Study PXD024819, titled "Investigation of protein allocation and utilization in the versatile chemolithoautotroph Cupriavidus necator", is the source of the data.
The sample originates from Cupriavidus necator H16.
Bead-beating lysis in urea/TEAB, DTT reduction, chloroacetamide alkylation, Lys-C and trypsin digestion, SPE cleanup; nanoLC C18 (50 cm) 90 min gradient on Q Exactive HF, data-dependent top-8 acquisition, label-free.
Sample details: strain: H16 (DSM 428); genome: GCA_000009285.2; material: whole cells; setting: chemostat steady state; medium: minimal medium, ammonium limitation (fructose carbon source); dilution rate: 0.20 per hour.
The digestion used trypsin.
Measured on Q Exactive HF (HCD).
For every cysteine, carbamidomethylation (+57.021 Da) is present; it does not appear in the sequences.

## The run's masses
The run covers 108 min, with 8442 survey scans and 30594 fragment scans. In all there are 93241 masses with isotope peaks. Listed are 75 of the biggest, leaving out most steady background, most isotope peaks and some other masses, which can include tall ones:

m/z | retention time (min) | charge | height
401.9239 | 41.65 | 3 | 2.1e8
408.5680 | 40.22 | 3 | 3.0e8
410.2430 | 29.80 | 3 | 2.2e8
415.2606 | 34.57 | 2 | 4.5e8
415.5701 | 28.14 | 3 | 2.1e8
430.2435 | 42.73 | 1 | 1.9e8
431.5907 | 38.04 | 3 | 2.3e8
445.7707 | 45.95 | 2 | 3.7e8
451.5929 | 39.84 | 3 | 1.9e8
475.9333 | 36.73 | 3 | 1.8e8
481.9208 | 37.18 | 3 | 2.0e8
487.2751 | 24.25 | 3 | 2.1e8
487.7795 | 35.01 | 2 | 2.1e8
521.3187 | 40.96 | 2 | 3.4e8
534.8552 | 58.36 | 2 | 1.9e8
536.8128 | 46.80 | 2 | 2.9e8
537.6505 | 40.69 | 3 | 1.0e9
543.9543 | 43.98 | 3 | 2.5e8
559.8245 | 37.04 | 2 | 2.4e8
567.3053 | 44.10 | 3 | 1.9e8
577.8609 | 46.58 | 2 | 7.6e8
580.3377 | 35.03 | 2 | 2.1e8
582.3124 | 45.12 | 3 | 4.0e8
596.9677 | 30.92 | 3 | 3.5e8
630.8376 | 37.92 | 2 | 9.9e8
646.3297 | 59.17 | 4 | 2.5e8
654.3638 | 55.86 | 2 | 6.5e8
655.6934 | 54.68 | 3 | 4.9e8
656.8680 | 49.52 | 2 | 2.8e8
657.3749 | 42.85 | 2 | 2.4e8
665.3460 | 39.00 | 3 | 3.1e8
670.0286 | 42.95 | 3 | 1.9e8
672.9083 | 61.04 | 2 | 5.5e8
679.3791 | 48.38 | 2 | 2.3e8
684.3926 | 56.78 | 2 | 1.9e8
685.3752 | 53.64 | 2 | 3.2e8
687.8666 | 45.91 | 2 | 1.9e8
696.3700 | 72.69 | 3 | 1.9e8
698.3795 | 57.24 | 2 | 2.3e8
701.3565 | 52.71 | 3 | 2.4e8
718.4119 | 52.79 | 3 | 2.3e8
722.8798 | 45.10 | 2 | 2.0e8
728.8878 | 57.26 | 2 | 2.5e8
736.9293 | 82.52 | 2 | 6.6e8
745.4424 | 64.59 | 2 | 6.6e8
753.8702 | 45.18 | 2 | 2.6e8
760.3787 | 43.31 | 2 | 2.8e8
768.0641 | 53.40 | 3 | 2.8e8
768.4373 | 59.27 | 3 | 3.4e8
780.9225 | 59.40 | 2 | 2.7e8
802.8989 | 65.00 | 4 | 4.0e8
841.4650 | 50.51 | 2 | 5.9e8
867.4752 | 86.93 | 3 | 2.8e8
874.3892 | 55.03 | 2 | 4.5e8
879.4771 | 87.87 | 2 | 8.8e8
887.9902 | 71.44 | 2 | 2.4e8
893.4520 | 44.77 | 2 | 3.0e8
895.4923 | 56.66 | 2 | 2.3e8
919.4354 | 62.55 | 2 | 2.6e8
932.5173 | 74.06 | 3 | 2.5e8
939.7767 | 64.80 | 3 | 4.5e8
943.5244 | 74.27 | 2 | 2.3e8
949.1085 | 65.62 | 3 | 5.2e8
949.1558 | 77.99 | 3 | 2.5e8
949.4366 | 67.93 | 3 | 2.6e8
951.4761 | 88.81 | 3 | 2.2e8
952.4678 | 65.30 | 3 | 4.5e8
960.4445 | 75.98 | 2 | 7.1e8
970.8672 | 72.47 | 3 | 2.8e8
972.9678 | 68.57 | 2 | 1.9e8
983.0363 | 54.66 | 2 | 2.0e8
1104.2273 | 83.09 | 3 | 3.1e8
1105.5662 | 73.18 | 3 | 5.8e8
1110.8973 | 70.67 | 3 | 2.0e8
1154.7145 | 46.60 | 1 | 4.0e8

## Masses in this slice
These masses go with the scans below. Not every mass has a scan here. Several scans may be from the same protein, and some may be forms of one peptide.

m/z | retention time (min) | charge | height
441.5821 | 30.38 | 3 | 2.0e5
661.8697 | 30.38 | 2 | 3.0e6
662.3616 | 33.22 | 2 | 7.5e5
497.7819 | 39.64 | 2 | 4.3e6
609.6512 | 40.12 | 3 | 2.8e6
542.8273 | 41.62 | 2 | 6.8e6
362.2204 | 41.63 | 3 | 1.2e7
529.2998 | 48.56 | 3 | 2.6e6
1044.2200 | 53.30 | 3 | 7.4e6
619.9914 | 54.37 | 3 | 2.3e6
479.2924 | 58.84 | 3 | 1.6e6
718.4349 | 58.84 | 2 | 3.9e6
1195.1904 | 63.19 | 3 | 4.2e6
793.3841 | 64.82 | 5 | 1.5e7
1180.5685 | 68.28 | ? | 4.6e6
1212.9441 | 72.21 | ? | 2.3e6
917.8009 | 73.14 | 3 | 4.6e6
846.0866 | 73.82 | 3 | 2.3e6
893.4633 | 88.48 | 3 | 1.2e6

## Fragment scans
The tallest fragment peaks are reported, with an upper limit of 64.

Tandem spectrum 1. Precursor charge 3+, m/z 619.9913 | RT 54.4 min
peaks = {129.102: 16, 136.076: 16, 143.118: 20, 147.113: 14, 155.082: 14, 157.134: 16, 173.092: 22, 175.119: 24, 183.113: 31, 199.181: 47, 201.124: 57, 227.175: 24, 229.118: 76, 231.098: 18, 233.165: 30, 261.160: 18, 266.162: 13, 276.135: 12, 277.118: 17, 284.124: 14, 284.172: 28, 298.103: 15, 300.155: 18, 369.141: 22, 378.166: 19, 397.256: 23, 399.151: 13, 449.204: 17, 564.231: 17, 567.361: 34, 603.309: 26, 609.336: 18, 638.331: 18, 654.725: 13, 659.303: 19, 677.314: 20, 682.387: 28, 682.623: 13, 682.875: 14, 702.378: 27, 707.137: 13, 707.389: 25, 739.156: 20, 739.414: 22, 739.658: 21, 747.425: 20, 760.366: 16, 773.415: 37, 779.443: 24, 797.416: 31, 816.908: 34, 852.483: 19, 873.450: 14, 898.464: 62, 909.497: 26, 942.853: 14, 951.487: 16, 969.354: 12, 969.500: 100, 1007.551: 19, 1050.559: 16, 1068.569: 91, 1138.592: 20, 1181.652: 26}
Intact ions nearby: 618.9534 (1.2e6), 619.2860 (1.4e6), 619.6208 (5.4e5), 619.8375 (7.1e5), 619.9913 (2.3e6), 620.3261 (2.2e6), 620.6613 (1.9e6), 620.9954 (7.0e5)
Peak annotations: y1-H2O 129.10 | y1 147.11 | internal-AT-H2O 155.08 | internal-AT 173.09 | internal-IL-CO 199.18 | a2 201.12 | internal-IL 227.18 | b2 229.12 | internal-TE 231.10 | internal-FI-CO 233.17 | internal-FI 261.16 | y2-H2O 266.16 | internal-EF 277.12 | y2 284.17 | b3 300.16 | internal-TEF 378.17 | y3 397.26 | internal-ATEF 449.20 | y5 567.36 | b6-H2O 659.30 | b6 677.31 | y6 682.39 | y7 797.42 | y8 898.46 | y9-H2O 951.49 | y9 969.50 | y10-H2O 1050.56 | y10 1068.57 | y11 1181.65
Possible sequences: {"LDATEFIVATDN[Deamidated]GILHK": "99%"}
Protein: Quinolinate synthase (nadA, Q0K7A8)

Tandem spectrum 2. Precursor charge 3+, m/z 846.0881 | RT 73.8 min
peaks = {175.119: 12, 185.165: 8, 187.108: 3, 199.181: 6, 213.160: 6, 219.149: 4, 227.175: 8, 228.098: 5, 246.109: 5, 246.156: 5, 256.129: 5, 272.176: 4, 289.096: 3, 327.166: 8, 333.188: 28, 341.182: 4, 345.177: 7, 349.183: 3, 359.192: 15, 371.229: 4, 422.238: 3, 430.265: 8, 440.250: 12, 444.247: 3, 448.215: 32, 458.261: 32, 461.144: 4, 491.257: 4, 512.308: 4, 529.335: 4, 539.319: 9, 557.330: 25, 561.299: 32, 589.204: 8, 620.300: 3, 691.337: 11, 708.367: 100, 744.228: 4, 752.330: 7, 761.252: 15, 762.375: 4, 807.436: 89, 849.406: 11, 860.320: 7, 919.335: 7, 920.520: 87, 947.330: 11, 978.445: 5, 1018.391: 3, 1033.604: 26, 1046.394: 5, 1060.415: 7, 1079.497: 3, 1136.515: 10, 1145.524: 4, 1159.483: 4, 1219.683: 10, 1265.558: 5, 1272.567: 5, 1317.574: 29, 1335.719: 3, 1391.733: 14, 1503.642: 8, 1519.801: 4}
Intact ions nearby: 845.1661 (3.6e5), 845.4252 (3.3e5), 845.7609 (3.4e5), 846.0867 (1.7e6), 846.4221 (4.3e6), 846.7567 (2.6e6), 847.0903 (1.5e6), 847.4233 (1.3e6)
Peak annotations: y1 175.12 | internal-LV-CO 185.17 | b2 187.11 | internal-LL-CO 199.18 | internal-LV 213.16 | internal-LL 227.18 | internal-SSA-H2O 228.10 | internal-SSA 246.11 | y2 246.16 | b3-H2O 256.13 | internal-CQ 289.10 | b4-H2O 327.17 | y3 333.19 | b4 345.18 | internal-SSAL 359.19 | internal-SALV 371.23 | a5 430.27 | b5-H2O 440.25 | y4 448.22 | b5 458.26 | internal-GDCQ 461.14 | a6 529.34 | b6-H2O 539.32 | b6 557.33 | y5 561.30 | y6-NH3 691.34 | y6 708.37 | y7 807.44 | y8 920.52 | y9 1033.60 | b11 1145.52 | y10 1219.68 | b13 1317.57 | y12 1391.73 | b14 1503.64 | y13 1519.80
Possible sequences: {"VSSALVGDCQQGDWLLVFLDSAR": "99%"}
Protein: Hydrogenase expression/formation protein HoxL (hoxL, P31899)

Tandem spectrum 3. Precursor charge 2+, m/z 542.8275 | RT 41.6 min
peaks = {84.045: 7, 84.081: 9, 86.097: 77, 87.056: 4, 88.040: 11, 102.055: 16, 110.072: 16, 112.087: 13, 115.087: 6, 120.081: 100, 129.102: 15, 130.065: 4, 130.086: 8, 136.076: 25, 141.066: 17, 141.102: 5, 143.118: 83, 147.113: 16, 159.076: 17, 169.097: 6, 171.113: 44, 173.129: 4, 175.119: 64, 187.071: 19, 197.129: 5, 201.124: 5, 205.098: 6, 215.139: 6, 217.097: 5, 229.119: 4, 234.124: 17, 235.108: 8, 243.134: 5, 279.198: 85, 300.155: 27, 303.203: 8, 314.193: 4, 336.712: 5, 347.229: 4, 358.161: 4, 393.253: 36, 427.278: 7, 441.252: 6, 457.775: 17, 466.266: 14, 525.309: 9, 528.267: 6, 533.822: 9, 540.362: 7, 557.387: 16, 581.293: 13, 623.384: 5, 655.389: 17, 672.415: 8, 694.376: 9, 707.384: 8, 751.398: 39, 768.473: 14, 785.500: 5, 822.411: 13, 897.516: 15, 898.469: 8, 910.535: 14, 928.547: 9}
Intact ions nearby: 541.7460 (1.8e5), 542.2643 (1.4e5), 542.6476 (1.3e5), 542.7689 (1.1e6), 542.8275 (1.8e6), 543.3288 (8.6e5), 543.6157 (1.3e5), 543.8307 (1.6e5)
Peak annotations: imm E-H2O 84.05 | imm L/I 86.10 | imm D 88.04 | imm E 102.06 | imm R-NH3 112.09 | a2 143.12 | b2 171.11 | y1 175.12 | internal-LD-CO 201.12 | internal-IE-CO 215.14 | internal-LD 229.12 | internal-IE 243.13 | y4^2 279.20 | b3 300.16 | y2-NH3 314.19 | y5^2 336.71 | internal-ELD 358.16 | y6^2 393.25 | y3-NH3 427.28 | y7^2 457.78 | b5 528.27 | prec-H2O^2 533.82 | y4-NH3 540.36 | y4 557.39 | y5-NH3 655.39 | y5 672.42 | y6-NH3 768.47 | y6 785.50 | y7-NH3 897.52 | b8 910.54
Possible sequences: {"GIELDLLRR": "99%"}
Protein: Quinolinate synthase (nadA, Q0K7A8)
Probably mixed in: ADFGLDYGVK, charge 2, m/z 542.77; its peaks: y1 147.11 | b2 187.07 | y3 303.20 | y4 466.27 | y5 581.29 | y6 694.38 | y7 751.40 | y8 898.47

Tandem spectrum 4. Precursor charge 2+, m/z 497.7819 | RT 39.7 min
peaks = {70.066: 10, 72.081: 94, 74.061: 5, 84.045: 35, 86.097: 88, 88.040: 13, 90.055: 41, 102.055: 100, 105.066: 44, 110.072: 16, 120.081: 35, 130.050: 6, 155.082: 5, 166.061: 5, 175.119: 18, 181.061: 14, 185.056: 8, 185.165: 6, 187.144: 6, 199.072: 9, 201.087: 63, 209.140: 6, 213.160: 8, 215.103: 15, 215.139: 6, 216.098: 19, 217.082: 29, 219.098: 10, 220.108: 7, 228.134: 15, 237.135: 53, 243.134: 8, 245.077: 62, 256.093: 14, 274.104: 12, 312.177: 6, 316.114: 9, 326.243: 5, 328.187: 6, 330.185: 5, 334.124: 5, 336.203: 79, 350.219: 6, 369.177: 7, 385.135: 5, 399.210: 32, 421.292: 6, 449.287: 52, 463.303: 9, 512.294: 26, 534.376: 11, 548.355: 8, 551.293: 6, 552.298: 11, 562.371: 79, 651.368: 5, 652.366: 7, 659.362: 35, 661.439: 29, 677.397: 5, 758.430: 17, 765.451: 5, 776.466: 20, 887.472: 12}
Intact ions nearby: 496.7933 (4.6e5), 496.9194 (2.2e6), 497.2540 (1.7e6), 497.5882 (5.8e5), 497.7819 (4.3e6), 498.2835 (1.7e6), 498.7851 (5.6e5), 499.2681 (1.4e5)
Peak annotations: imm V 72.08 | imm E-H2O 84.05 | imm L/I 86.10 | imm D 88.04 | y1 90.06 | imm E 102.06 | imm H 110.07 | internal-VI-CO 185.17 | y2-H2O 201.09 | a2 209.14 | internal-VI 213.16 | internal-VD 215.10 | internal-DE-CO 217.08 | y2 219.10 | b2 237.14 | internal-DE 245.08 | y3-H2O 316.11 | internal-VIL 326.24 | internal-LVD 328.19 | y3 334.12 | b3 336.20 | internal-HVI 350.22 | a4 421.29 | b4 449.29 | internal-HVIL 463.30 | a5 534.38 | b5 562.37 | y6 659.36 | b6 661.44 | y7 758.43 | b7 776.47
Possible sequences: {"VHVILVDEA": "99%"}
Protein: Hypothetical membrane spanning protein (H16_A2588, Q0K8K0)

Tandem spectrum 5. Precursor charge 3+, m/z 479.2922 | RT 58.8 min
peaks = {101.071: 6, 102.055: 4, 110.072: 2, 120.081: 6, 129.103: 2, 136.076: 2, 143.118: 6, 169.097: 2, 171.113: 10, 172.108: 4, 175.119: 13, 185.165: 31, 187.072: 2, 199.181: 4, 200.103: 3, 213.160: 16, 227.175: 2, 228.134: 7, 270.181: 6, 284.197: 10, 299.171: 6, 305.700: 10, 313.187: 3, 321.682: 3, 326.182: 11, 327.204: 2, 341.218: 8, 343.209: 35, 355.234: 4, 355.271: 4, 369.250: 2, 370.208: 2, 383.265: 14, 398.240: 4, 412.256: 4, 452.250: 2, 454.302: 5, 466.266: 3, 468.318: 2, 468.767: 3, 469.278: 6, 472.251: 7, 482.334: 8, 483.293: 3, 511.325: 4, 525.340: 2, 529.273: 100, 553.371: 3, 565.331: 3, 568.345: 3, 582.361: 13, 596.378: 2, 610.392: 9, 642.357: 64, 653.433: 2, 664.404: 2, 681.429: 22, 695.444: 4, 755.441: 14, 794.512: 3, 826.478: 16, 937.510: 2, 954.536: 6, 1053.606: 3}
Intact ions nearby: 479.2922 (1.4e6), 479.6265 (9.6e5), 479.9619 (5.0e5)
Peak annotations: imm Q 101.07 | imm E 102.06 | internal-VA-CO 143.12 | internal-PA 169.10 | internal-VA 171.11 | y3^2 172.11 | y1 175.12 | a2 185.17 | internal-GE 187.07 | internal-LL-CO 199.18 | internal-QA 200.10 | b2 213.16 | internal-LL 227.18 | internal-VQ 228.13 | internal-VAV 270.18 | b3 284.20 | internal-VQA 299.17 | internal-QAL 313.19 | y6^2 321.68 | y3-NH3 326.18 | internal-VVQ 327.20 | y3 343.21 | internal-ALLG 355.23 | a4 355.27 | internal-VAVV 369.25 | b4 383.27 | internal-AVVQ 398.24 | internal-VQAL 412.26 | y9-H2O^2 468.77 | y4 472.25 | b5 482.33 | y5 529.27 | b6 610.39 | y6 642.36 | a7 653.43 | b7-NH3 664.40 | b7 681.43 | y7 755.44 | b8 794.51 | y8 826.48 | y9-NH3 937.51 | y9 954.54 | y10 1053.61
Possible sequences: {"LVAVVQALLGEPAR": "99%"}
Protein: Phytanoyl-CoA dioxygenase family protein (H16_B0166, Q0K4V7)

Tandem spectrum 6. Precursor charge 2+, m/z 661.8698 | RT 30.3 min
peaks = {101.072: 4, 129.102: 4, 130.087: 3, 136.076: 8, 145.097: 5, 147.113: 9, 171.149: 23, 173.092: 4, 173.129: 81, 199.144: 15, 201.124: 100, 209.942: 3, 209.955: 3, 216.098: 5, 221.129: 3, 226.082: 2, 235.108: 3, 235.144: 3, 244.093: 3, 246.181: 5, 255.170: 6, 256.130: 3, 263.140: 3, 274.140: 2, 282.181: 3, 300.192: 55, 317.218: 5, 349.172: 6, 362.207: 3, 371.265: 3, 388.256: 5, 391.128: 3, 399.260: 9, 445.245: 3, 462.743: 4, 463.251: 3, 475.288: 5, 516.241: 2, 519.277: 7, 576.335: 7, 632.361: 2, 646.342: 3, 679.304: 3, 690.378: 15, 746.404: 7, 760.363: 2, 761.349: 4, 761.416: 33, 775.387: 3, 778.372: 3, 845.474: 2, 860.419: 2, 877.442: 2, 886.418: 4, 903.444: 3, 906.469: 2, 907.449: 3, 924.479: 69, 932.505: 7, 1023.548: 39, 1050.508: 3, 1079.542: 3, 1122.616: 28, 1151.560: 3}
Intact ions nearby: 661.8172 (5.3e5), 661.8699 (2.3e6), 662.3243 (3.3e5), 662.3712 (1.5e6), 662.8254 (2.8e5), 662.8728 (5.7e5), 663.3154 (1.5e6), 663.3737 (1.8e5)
Peak annotations: y1-H2O 129.10 | y1-NH3 130.09 | imm Y 136.08 | y1 147.11 | internal-VV-CO 171.15 | a2 173.13 | internal-VV 199.14 | b2 201.12 | internal-NT 216.10 | internal-YA 235.11 | internal-VY-CO 235.14 | y2 246.18 | internal-VY 263.14 | b3-H2O 282.18 | b3 300.19 | y3 317.22 | internal-VVY 362.21 | a4 371.27 | y4 388.26 | b4 399.26 | y9^2 462.74 | y5 475.29 | y6 576.34 | y7 690.38 | y8 761.42 | y9-H2O 906.47 | y9-NH3 907.45 | y9 924.48 | y10 1023.55 | y11 1122.62
Possible sequences: {"TVVVYANTSAAVK": "99%"}
Protein: Quinolinate synthase (nadA, Q0K7A8)
Probably mixed in: NEM[Oxidation]SVNIGISDK, charge 2, m/z 661.82; its peaks: b2 244.09 | y3 349.17 | b3 391.13 | y5 519.28 | y6 632.36 | y7 746.40 | y8 845.47 | y9 932.51 | y10 1079.54

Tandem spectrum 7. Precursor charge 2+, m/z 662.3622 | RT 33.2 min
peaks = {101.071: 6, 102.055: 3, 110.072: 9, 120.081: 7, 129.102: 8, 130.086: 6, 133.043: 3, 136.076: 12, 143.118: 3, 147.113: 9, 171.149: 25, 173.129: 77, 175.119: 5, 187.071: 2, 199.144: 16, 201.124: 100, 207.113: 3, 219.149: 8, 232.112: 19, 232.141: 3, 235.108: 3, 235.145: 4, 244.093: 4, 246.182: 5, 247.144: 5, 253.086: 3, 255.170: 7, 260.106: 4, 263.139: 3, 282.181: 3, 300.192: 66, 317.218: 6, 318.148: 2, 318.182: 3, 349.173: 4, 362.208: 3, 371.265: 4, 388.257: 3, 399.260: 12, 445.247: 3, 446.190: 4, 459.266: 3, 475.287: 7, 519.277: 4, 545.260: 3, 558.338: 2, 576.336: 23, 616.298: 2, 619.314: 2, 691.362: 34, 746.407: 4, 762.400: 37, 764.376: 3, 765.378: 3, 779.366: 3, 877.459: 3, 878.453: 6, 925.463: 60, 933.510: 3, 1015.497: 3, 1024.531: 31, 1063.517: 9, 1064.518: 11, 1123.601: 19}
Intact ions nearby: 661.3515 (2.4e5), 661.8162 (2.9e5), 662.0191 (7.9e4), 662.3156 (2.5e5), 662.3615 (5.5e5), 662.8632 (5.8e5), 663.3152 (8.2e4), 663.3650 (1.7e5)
Compared with scan 6, the neutral mass is about 0.98 Da heavier. Recurring here: scan 6's b3, b4, y1, y2, y3, y4, y5 and y6. Shifted by that mass: that scan's y7 to 691.36, y8 to 762.40, y9 to 925.46, y10 to 1024.53, y11 to 1123.60.
Peak annotations: y1-H2O 129.10 | y1-NH3 130.09 | imm Y 136.08 | y1 147.11 | internal-VV-CO 171.15 | a2 173.13 | internal-AN[Deamidated] 187.07 | internal-VV 199.14 | b2 201.12 | internal-YA-CO 207.11 | internal-YA 235.11 | internal-VY-CO 235.15 | y2 246.18 | internal-VY 263.14 | b3-H2O 282.18 | b3 300.19 | y3 317.22 | internal-VVY 362.21 | a4 371.27 | y4 388.26 | b4 399.26 | y5 475.29 | y6 576.34 | y7 691.36 | y8 762.40 | y9 925.46 | y10 1024.53 | y11 1123.60
Possible sequences: {"TVVVYAN[Deamidated]TSAAVK": "99%"}
Protein: Quinolinate synthase (nadA, Q0K7A8)

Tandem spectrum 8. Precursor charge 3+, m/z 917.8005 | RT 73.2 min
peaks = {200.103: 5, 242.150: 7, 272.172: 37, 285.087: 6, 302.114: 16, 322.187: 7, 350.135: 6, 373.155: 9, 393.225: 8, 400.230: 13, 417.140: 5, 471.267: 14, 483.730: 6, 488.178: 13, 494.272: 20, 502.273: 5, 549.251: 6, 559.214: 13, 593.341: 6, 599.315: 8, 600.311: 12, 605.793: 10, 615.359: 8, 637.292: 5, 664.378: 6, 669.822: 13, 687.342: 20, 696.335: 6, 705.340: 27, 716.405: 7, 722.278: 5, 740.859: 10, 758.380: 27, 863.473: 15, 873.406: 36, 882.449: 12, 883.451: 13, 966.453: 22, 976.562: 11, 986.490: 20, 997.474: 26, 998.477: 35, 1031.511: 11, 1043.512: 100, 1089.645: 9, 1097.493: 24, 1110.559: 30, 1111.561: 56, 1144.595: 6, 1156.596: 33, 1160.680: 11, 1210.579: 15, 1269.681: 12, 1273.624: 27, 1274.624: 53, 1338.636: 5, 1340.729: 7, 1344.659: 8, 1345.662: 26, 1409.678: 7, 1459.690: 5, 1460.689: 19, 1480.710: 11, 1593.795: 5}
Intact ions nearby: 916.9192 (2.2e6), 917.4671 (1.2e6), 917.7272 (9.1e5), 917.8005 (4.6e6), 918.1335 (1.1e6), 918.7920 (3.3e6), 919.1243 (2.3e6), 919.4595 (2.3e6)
Peak annotations: internal-QA 200.10 | internal-LQ 242.15 | y2 272.17 | y3 400.23 | y4 471.27 | b9^2 483.73 | b10^2 549.25 | y5 600.31 | b11^2 605.79 | b6 637.29 | b12^2 669.82 | y6 687.34 | b13-H2O^2 696.34 | b13^2 705.34 | b14^2 740.86 | y7 758.38 | y8 873.41 | b17^2 882.45 | b9 966.45 | y9 986.49 | y10 1043.51 | b10 1097.49 | y11 1156.60 | b11 1210.58 | y12 1269.68 | b12 1338.64 | y13 1340.73 | b13 1409.68 | b14 1480.71 | b15 1593.80
Possible sequences: {"AHEIDATLDMLQAALLGLDASEAQPR picked at isotope +2": "99%"}
Protein: Hydrogenase expression/formation protein HoxL (hoxL, P31899)

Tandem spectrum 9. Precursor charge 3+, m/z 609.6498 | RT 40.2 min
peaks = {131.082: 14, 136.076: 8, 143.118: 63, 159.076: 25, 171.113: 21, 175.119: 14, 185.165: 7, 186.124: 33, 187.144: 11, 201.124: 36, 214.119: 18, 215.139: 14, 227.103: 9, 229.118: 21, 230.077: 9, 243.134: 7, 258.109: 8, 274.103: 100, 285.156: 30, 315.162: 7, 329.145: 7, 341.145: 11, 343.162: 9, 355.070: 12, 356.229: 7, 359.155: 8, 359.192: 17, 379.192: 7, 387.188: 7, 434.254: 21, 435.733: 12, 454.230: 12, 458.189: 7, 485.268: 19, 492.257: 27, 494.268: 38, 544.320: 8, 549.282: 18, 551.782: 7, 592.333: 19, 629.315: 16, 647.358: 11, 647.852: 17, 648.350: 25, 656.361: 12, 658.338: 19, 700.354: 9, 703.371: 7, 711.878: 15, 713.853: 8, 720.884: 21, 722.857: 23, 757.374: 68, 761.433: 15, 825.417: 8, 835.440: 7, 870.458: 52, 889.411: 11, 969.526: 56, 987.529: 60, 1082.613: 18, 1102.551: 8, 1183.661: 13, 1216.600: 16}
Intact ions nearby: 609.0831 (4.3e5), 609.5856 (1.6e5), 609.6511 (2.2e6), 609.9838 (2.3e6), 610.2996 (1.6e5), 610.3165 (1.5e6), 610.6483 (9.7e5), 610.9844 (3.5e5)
Peak annotations: a2 131.08 | imm Y 136.08 | b2 159.08 | y1 175.12 | internal-TI-CO 187.14 | internal-DI-CO 201.12 | internal-TI 215.14 | internal-DI 229.12 | internal-IE 243.13 | internal-EQ 258.11 | b3 274.10 | y5^2 315.16 | internal-EQT-H2O 341.15 | internal-EQT 359.16 | a4 359.19 | y7^2 379.19 | b4 387.19 | y8^2 435.73 | y9^2 485.27 | y4 492.26 | y11^2 592.33 | y5 629.32 | y12-H2O^2 647.36 | y12-NH3^2 647.85 | y12^2 656.36 | y6 700.35 | y13-H2O^2 711.88 | y13^2 720.88 | y7 757.37 | y8 870.46 | y9 969.53 | y10 1082.61 | y11 1183.66
Possible sequences: {"TGDIEQTIVLGAHGPYR": "99%"}
Protein: Hypothetical membrane spanning protein (H16_A2588, Q0K8K0)
Probably mixed in: GLNVEVNDPELVDMRK, charge 3, m/z 609.98; its peaks: b2 171.11 | b3 285.16 | y3 434.25 | y4 549.28 | y5 648.35 | y6 761.43 | y8 987.53 | y9 1102.55 | y10 1216.60

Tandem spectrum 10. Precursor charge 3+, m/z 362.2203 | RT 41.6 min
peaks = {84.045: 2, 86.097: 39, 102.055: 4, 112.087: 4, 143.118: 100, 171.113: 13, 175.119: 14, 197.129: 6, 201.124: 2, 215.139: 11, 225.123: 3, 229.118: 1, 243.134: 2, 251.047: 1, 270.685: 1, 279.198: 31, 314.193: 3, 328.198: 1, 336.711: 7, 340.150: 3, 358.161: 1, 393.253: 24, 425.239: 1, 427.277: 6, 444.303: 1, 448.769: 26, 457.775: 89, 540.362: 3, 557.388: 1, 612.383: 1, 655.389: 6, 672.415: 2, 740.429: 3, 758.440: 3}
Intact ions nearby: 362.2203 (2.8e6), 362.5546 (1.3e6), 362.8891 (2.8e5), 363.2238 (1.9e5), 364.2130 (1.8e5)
Same neutral mass as scan 3, in a different charge state and at about the same time. Shared peaks include scan 3's b2, y1, y4, y4^2, y5, y5^2, y6^2 and y7^2.
Peak annotations: imm E-H2O 84.05 | imm L/I 86.10 | imm E 102.06 | imm R-NH3 112.09 | a2 143.12 | b2 171.11 | y1 175.12 | internal-LD-CO 201.12 | internal-IE-CO 215.14 | internal-IE-H2O 225.12 | internal-LD 229.12 | internal-IE 243.13 | y4-NH3^2 270.69 | y4^2 279.20 | y2-NH3 314.19 | y5-NH3^2 328.20 | y5^2 336.71 | internal-ELD-H2O 340.15 | internal-ELD 358.16 | y6^2 393.25 | y3-NH3 427.28 | y3 444.30 | y7-H2O^2 448.77 | y7^2 457.78 | y4-NH3 540.36 | y4 557.39 | y5-NH3 655.39 | y5 672.42
Possible sequences: {"GIELDLLRR": "99%"}
Protein: Quinolinate synthase (nadA, Q0K7A8)

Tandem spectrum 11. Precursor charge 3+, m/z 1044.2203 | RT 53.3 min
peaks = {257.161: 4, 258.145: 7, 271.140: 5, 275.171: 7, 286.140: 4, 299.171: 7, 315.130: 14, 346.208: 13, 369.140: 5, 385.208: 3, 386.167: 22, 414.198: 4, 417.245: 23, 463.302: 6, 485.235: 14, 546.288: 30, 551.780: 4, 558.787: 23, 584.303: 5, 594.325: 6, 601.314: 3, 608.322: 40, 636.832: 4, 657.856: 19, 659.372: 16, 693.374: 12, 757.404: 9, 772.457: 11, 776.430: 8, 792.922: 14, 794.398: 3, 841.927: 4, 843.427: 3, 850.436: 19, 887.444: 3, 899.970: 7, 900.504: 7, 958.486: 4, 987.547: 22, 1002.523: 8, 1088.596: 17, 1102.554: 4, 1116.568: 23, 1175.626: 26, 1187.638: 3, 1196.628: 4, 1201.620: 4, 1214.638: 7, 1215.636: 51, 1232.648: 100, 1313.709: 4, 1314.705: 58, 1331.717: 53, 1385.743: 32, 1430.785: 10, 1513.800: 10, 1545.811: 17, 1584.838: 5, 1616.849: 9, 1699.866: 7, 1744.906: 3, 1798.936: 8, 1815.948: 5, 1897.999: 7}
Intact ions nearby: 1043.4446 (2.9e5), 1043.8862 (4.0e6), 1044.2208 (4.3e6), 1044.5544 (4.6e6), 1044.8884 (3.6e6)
Peak annotations: y2-H2O 257.16 | y2-NH3 258.15 | internal-AQA 271.14 | y2 275.17 | internal-ADV 286.14 | internal-VAQ 299.17 | internal-QAD 315.13 | y3 346.21 | internal-ADVV 385.21 | internal-AQAD 386.17 | internal-QADV 414.20 | y4 417.25 | b4 463.30 | y5 546.29 | b10^2 558.79 | b11^2 608.32 | b12^2 657.86 | y6 659.37 | b13^2 693.37 | b14^2 757.40 | y7 772.46 | b7 776.43 | b15^2 792.92 | b16-NH3^2 841.93 | b16^2 850.44 | b17^2 899.97 | y9 987.55 | b9 1002.52 | y10 1088.60 | b10 1116.57 | y11 1175.63 | a11 1187.64 | y12-H2O 1214.64 | b11 1215.64 | y12 1232.65 | y13-H2O 1313.71 | b12 1314.71 | y13 1331.72 | b13 1385.74 | y14 1430.79 | b14 1513.80 | y15 1545.81 | b15 1584.84 | y16 1616.85 | b16 1699.87 | y17 1744.91 | b17 1798.94 | y18 1815.95 | b18 1898.00
Possible sequences: {"ILVHPESPENVVAQADVVGSTSQLIEAAQK picked at isotope +1": "99%"}
Protein: Quinolinate synthase (nadA, Q0K7A8)

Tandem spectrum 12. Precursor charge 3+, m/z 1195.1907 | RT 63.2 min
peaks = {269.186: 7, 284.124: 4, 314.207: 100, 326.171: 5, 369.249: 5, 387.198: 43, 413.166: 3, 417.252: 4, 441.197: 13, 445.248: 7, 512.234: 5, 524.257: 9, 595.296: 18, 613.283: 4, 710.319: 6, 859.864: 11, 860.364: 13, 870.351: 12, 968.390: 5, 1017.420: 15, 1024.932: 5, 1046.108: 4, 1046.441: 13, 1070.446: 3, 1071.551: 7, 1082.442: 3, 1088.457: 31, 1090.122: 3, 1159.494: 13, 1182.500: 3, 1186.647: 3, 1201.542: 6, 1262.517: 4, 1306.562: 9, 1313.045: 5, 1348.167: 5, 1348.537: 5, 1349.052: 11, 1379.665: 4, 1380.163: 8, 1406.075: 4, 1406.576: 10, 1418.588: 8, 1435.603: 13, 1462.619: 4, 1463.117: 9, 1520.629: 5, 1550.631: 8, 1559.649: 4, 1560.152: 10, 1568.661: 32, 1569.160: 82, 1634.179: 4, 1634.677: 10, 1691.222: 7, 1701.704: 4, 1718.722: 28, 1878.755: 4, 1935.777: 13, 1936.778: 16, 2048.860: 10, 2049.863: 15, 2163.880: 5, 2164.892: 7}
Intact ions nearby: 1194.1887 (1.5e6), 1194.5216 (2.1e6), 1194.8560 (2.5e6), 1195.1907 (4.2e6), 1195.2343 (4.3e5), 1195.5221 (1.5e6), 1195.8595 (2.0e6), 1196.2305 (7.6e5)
Peak annotations: internal-PAD 284.12 | b3 314.21 | internal-PDL 326.17 | y3 387.20 | internal-PADE 413.17 | a4 417.25 | internal-PDLD 441.20 | b4 445.25 | internal-PDLDA 512.23 | y4 524.26 | y5 595.30 | internal-PDLDAT 613.28 | y6 710.32 | y15^2 859.86 | y15^2 iso1 860.36 | y7 870.35 | y17^2 968.39 | y8 1017.42 | y18^2 1024.93 | y9-H2O 1070.45 | y19^2 1082.44 | y9 1088.46 | y10 1159.49 | y21^2 1182.50 | y22^2 1262.52 | y11 1306.56 | y23^2 1313.05 | y25^2 1406.08 | y25^2 iso1 1406.58 | y12-NH3 1418.59 | y12 1435.60 | y26^2 1462.62 | y26^2 iso1 1463.12 | y13 1550.63 | y28-H2O^2 1559.65 | y28-NH3^2 1560.15 | y28^2 1568.66 | y28^2 iso1 1569.16 | y29^2 1634.18 | y29^2 iso1 1634.68 | y15-NH3 1701.70 | y15 1718.72 | y16 1878.76 | y17 1935.78 | y17 iso1 1936.78 | y18 2048.86 | y18 iso1 2049.86 | y19 2163.88 | y19 iso1 2164.89
Possible sequences: {"TVLMPDLDATCSLDLGCPADEFAAFCDAHPDR picked at isotope +3": "99%"}
Protein: Quinolinate synthase (nadA, Q0K7A8)

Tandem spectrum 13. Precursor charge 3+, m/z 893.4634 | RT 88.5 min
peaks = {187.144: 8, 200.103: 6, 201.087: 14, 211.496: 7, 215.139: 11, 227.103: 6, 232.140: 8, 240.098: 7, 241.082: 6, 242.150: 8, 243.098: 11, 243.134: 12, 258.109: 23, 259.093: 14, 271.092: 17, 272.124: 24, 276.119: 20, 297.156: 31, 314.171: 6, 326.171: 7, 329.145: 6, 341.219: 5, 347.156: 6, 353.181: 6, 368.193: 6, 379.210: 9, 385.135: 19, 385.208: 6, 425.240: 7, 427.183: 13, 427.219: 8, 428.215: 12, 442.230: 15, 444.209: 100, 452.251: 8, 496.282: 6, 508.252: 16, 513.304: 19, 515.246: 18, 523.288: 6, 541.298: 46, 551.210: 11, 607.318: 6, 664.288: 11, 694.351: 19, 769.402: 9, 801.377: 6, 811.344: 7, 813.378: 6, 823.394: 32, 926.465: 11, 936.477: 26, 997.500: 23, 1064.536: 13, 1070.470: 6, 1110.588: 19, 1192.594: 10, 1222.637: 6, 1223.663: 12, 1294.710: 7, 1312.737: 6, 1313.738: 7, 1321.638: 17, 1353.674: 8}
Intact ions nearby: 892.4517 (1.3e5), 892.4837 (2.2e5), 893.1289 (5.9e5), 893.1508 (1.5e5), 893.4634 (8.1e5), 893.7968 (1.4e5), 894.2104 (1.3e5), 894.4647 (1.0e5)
Peak annotations: internal-AGA 200.10 | b2 201.09 | internal-ALG 242.15 | y2-H2O 258.11 | y2-NH3 259.09 | b3 272.12 | y2 276.12 | internal-PAQ 297.16 | internal-EAL 314.17 | y3-H2O 329.15 | internal-ALGV 341.22 | y3 347.16 | internal-APAQ 368.19 | b4 385.21 | internal-PVLD 425.24 | y4-NH3 427.18 | b5 442.23 | y4 444.21 | a6 513.30 | y5 515.25 | b6-H2O 523.29 | b6 541.30 | b13 1222.64 | b14 1353.67
Possible sequences: {"AEALGVPVLDEAGMLALLAEAGAAPAQE picked at isotope +1": "90%"}
Protein: DNA ligase (ligA, Q0KA11)

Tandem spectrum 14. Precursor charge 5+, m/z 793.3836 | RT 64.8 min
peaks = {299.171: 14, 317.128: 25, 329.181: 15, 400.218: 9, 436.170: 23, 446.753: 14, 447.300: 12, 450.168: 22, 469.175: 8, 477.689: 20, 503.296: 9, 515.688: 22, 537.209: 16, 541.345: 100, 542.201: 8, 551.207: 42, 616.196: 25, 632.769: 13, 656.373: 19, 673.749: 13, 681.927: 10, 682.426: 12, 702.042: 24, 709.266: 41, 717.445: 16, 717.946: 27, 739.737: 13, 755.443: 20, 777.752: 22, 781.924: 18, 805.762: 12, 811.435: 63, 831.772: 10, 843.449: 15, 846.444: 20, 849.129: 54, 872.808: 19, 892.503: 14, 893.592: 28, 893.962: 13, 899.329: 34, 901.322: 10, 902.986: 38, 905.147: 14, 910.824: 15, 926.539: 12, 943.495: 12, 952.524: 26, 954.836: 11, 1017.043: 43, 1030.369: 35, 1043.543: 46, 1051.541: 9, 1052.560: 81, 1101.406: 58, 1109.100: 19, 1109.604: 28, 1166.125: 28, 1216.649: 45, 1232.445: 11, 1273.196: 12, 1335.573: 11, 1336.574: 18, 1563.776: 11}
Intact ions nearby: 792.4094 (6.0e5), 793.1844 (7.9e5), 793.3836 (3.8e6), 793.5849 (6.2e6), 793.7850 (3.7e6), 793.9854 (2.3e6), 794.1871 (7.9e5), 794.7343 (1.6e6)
Peak annotations: internal-NAL 299.17 | internal-AMN 317.13 | internal-LTN 329.18 | internal-NALT 400.22 | y8^2 446.75 | b7^2 450.17 | y9^2 503.30 | b8^2 515.69 | y5 541.35 | b9-H2O^2 542.20 | b9^2 551.21 | b5 616.20 | y6 656.37 | b11^2 673.75 | y19^3 702.04 | b12^2 709.27 | y20^3 739.74 | y7 755.44 | y21^3 777.75 | y14^2 781.92 | y22^3 811.44 | y15^2 846.44 | y23^3 849.13 | y24^3 872.81 | y8 892.50 | b7 899.33 | y16^2 902.99 | y25^3 910.82 | y17^2 952.52 | y18^2 1017.04 | b8 1030.37 | y19^2 1052.56 | b9 1101.41 | y20^2 1109.10 | y20^2 iso1 1109.60 | y21^2 1166.13 | y22^2 1216.65 | b10 1232.45 | y23^2 1273.20
Possible sequences: {"SCAHCPWMAMNALTNLAEVLETGRNEIHVDPVIGR picked at isotope +1": "99%"}
Protein: Quinolinate synthase (nadA, Q0K7A8)

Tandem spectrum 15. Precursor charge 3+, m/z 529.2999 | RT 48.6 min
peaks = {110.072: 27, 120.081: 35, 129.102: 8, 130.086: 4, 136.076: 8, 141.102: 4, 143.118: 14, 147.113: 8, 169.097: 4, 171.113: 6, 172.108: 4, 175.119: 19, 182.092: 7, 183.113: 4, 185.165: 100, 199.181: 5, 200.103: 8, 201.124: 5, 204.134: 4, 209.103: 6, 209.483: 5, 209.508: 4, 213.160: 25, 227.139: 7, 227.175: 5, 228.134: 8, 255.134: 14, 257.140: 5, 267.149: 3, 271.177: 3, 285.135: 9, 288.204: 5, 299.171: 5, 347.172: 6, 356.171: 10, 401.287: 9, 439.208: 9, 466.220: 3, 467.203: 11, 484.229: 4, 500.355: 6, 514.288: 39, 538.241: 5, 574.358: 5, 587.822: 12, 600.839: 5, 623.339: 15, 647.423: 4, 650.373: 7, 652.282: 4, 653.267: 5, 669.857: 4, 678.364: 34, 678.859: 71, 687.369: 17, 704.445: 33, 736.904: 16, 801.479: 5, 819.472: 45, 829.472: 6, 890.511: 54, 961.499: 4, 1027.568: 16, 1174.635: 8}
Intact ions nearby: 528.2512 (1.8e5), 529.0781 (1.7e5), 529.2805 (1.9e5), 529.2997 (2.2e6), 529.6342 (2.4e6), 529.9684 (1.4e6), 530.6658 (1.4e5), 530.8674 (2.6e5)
Peak annotations: imm H 110.07 | imm F 120.08 | internal-QA-CO 172.11 | y1 175.12 | a2 185.17 | internal-IL-CO 199.18 | internal-QA 200.10 | internal-HA 209.10 | b2 213.16 | internal-IL 227.18 | internal-VQ 228.13 | internal-FH-CO 257.14 | y2-NH3 271.18 | internal-FH 285.14 | y2 288.20 | internal-VQA 299.17 | internal-QAF 347.17 | internal-AFH 356.17 | y3 401.29 | internal-QAFH 484.23 | y4 500.36 | y9^2 514.29 | y10^2 587.82 | y11^2 623.34 | y5 647.42 | y12-NH3^2 678.86 | y12^2 687.37 | y6 704.45 | y13^2 736.90 | y7 819.47 | y8 890.51 | y9 1027.57 | y10 1174.64
Possible sequences: {"LVQAFHAN[Deamidated]GFVILR": "99%"}
Protein: Phytanoyl-CoA dioxygenase family protein (H16_B0166, Q0K4V7)

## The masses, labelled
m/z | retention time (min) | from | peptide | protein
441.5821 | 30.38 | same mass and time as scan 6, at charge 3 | TVVVYANTSAAVK | nadA
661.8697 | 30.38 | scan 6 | TVVVYANTSAAVK | nadA
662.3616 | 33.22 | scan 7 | TVVVYAN[Deamidated]TSAAVK | nadA
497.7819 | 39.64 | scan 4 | VHVILVDEA | Hypothetical membrane spanning protein (Q0K8K0)
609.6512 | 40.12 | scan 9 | TGDIEQTIVLGAHGPYR | Hypothetical membrane spanning protein (Q0K8K0)
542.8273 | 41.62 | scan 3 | GIELDLLRR | nadA
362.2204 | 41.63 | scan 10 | GIELDLLRR | nadA
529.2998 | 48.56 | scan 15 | LVQAFHAN[Deamidated]GFVILR | Phytanoyl-CoA dioxygenase family protein (Q0K4V7)
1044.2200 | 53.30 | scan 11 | ILVHPESPENVVAQADVVGSTSQLIEAAQK picked at isotope +1 | nadA
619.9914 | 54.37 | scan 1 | LDATEFIVATDN[Deamidated]GILHK | nadA
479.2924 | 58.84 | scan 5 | LVAVVQALLGEPAR | Phytanoyl-CoA dioxygenase family protein (Q0K4V7)
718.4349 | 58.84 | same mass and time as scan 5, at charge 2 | LVAVVQALLGEPAR | Phytanoyl-CoA dioxygenase family protein (Q0K4V7)
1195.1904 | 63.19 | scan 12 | TVLMPDLDATCSLDLGCPADEFAAFCDAHPDR picked at isotope +3 | nadA
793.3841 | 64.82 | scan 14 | SCAHCPWMAMNALTNLAEVLETGRNEIHVDPVIGR picked at isotope +1 | nadA
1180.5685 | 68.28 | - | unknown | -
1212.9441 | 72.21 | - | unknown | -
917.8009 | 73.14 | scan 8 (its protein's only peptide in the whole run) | AHEIDATLDMLQAALLGLDASEAQPR picked at isotope +2 | hoxL (rests on one peptide)
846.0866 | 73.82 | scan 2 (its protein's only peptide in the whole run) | VSSALVGDCQQGDWLLVFLDSAR | hoxL (rests on one peptide)
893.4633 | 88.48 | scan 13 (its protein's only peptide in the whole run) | AEALGVPVLDEAGMLALLAEAGAAPAQE picked at isotope +1 | ligA (rests on one peptide)

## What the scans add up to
- Scans 1, 3, 6, 7, 10, 11, 12 and 14: 6 peptides of Quinolinate synthase (nadA, Q0K7A8). These scans cover residues 121-165, 226-234, 241-287 and 311-345 of its 384 residues.
- Scans 2 and 8: 2 peptides of Hydrogenase expression/formation protein HoxL (hoxL, P31899). These scans cover residues 28-50 and 58-83 of its 107 residues.
- Scans 4 and 9: 2 peptides of Hypothetical membrane spanning protein (H16_A2588, Q0K8K0). These scans cover residues 203-228 of its 228 residues.
- Scans 5 and 15: 2 peptides of Phytanoyl-CoA dioxygenase family protein (H16_B0166, Q0K4V7). These scans cover residues 25-38 and 109-122 of its 273 residues.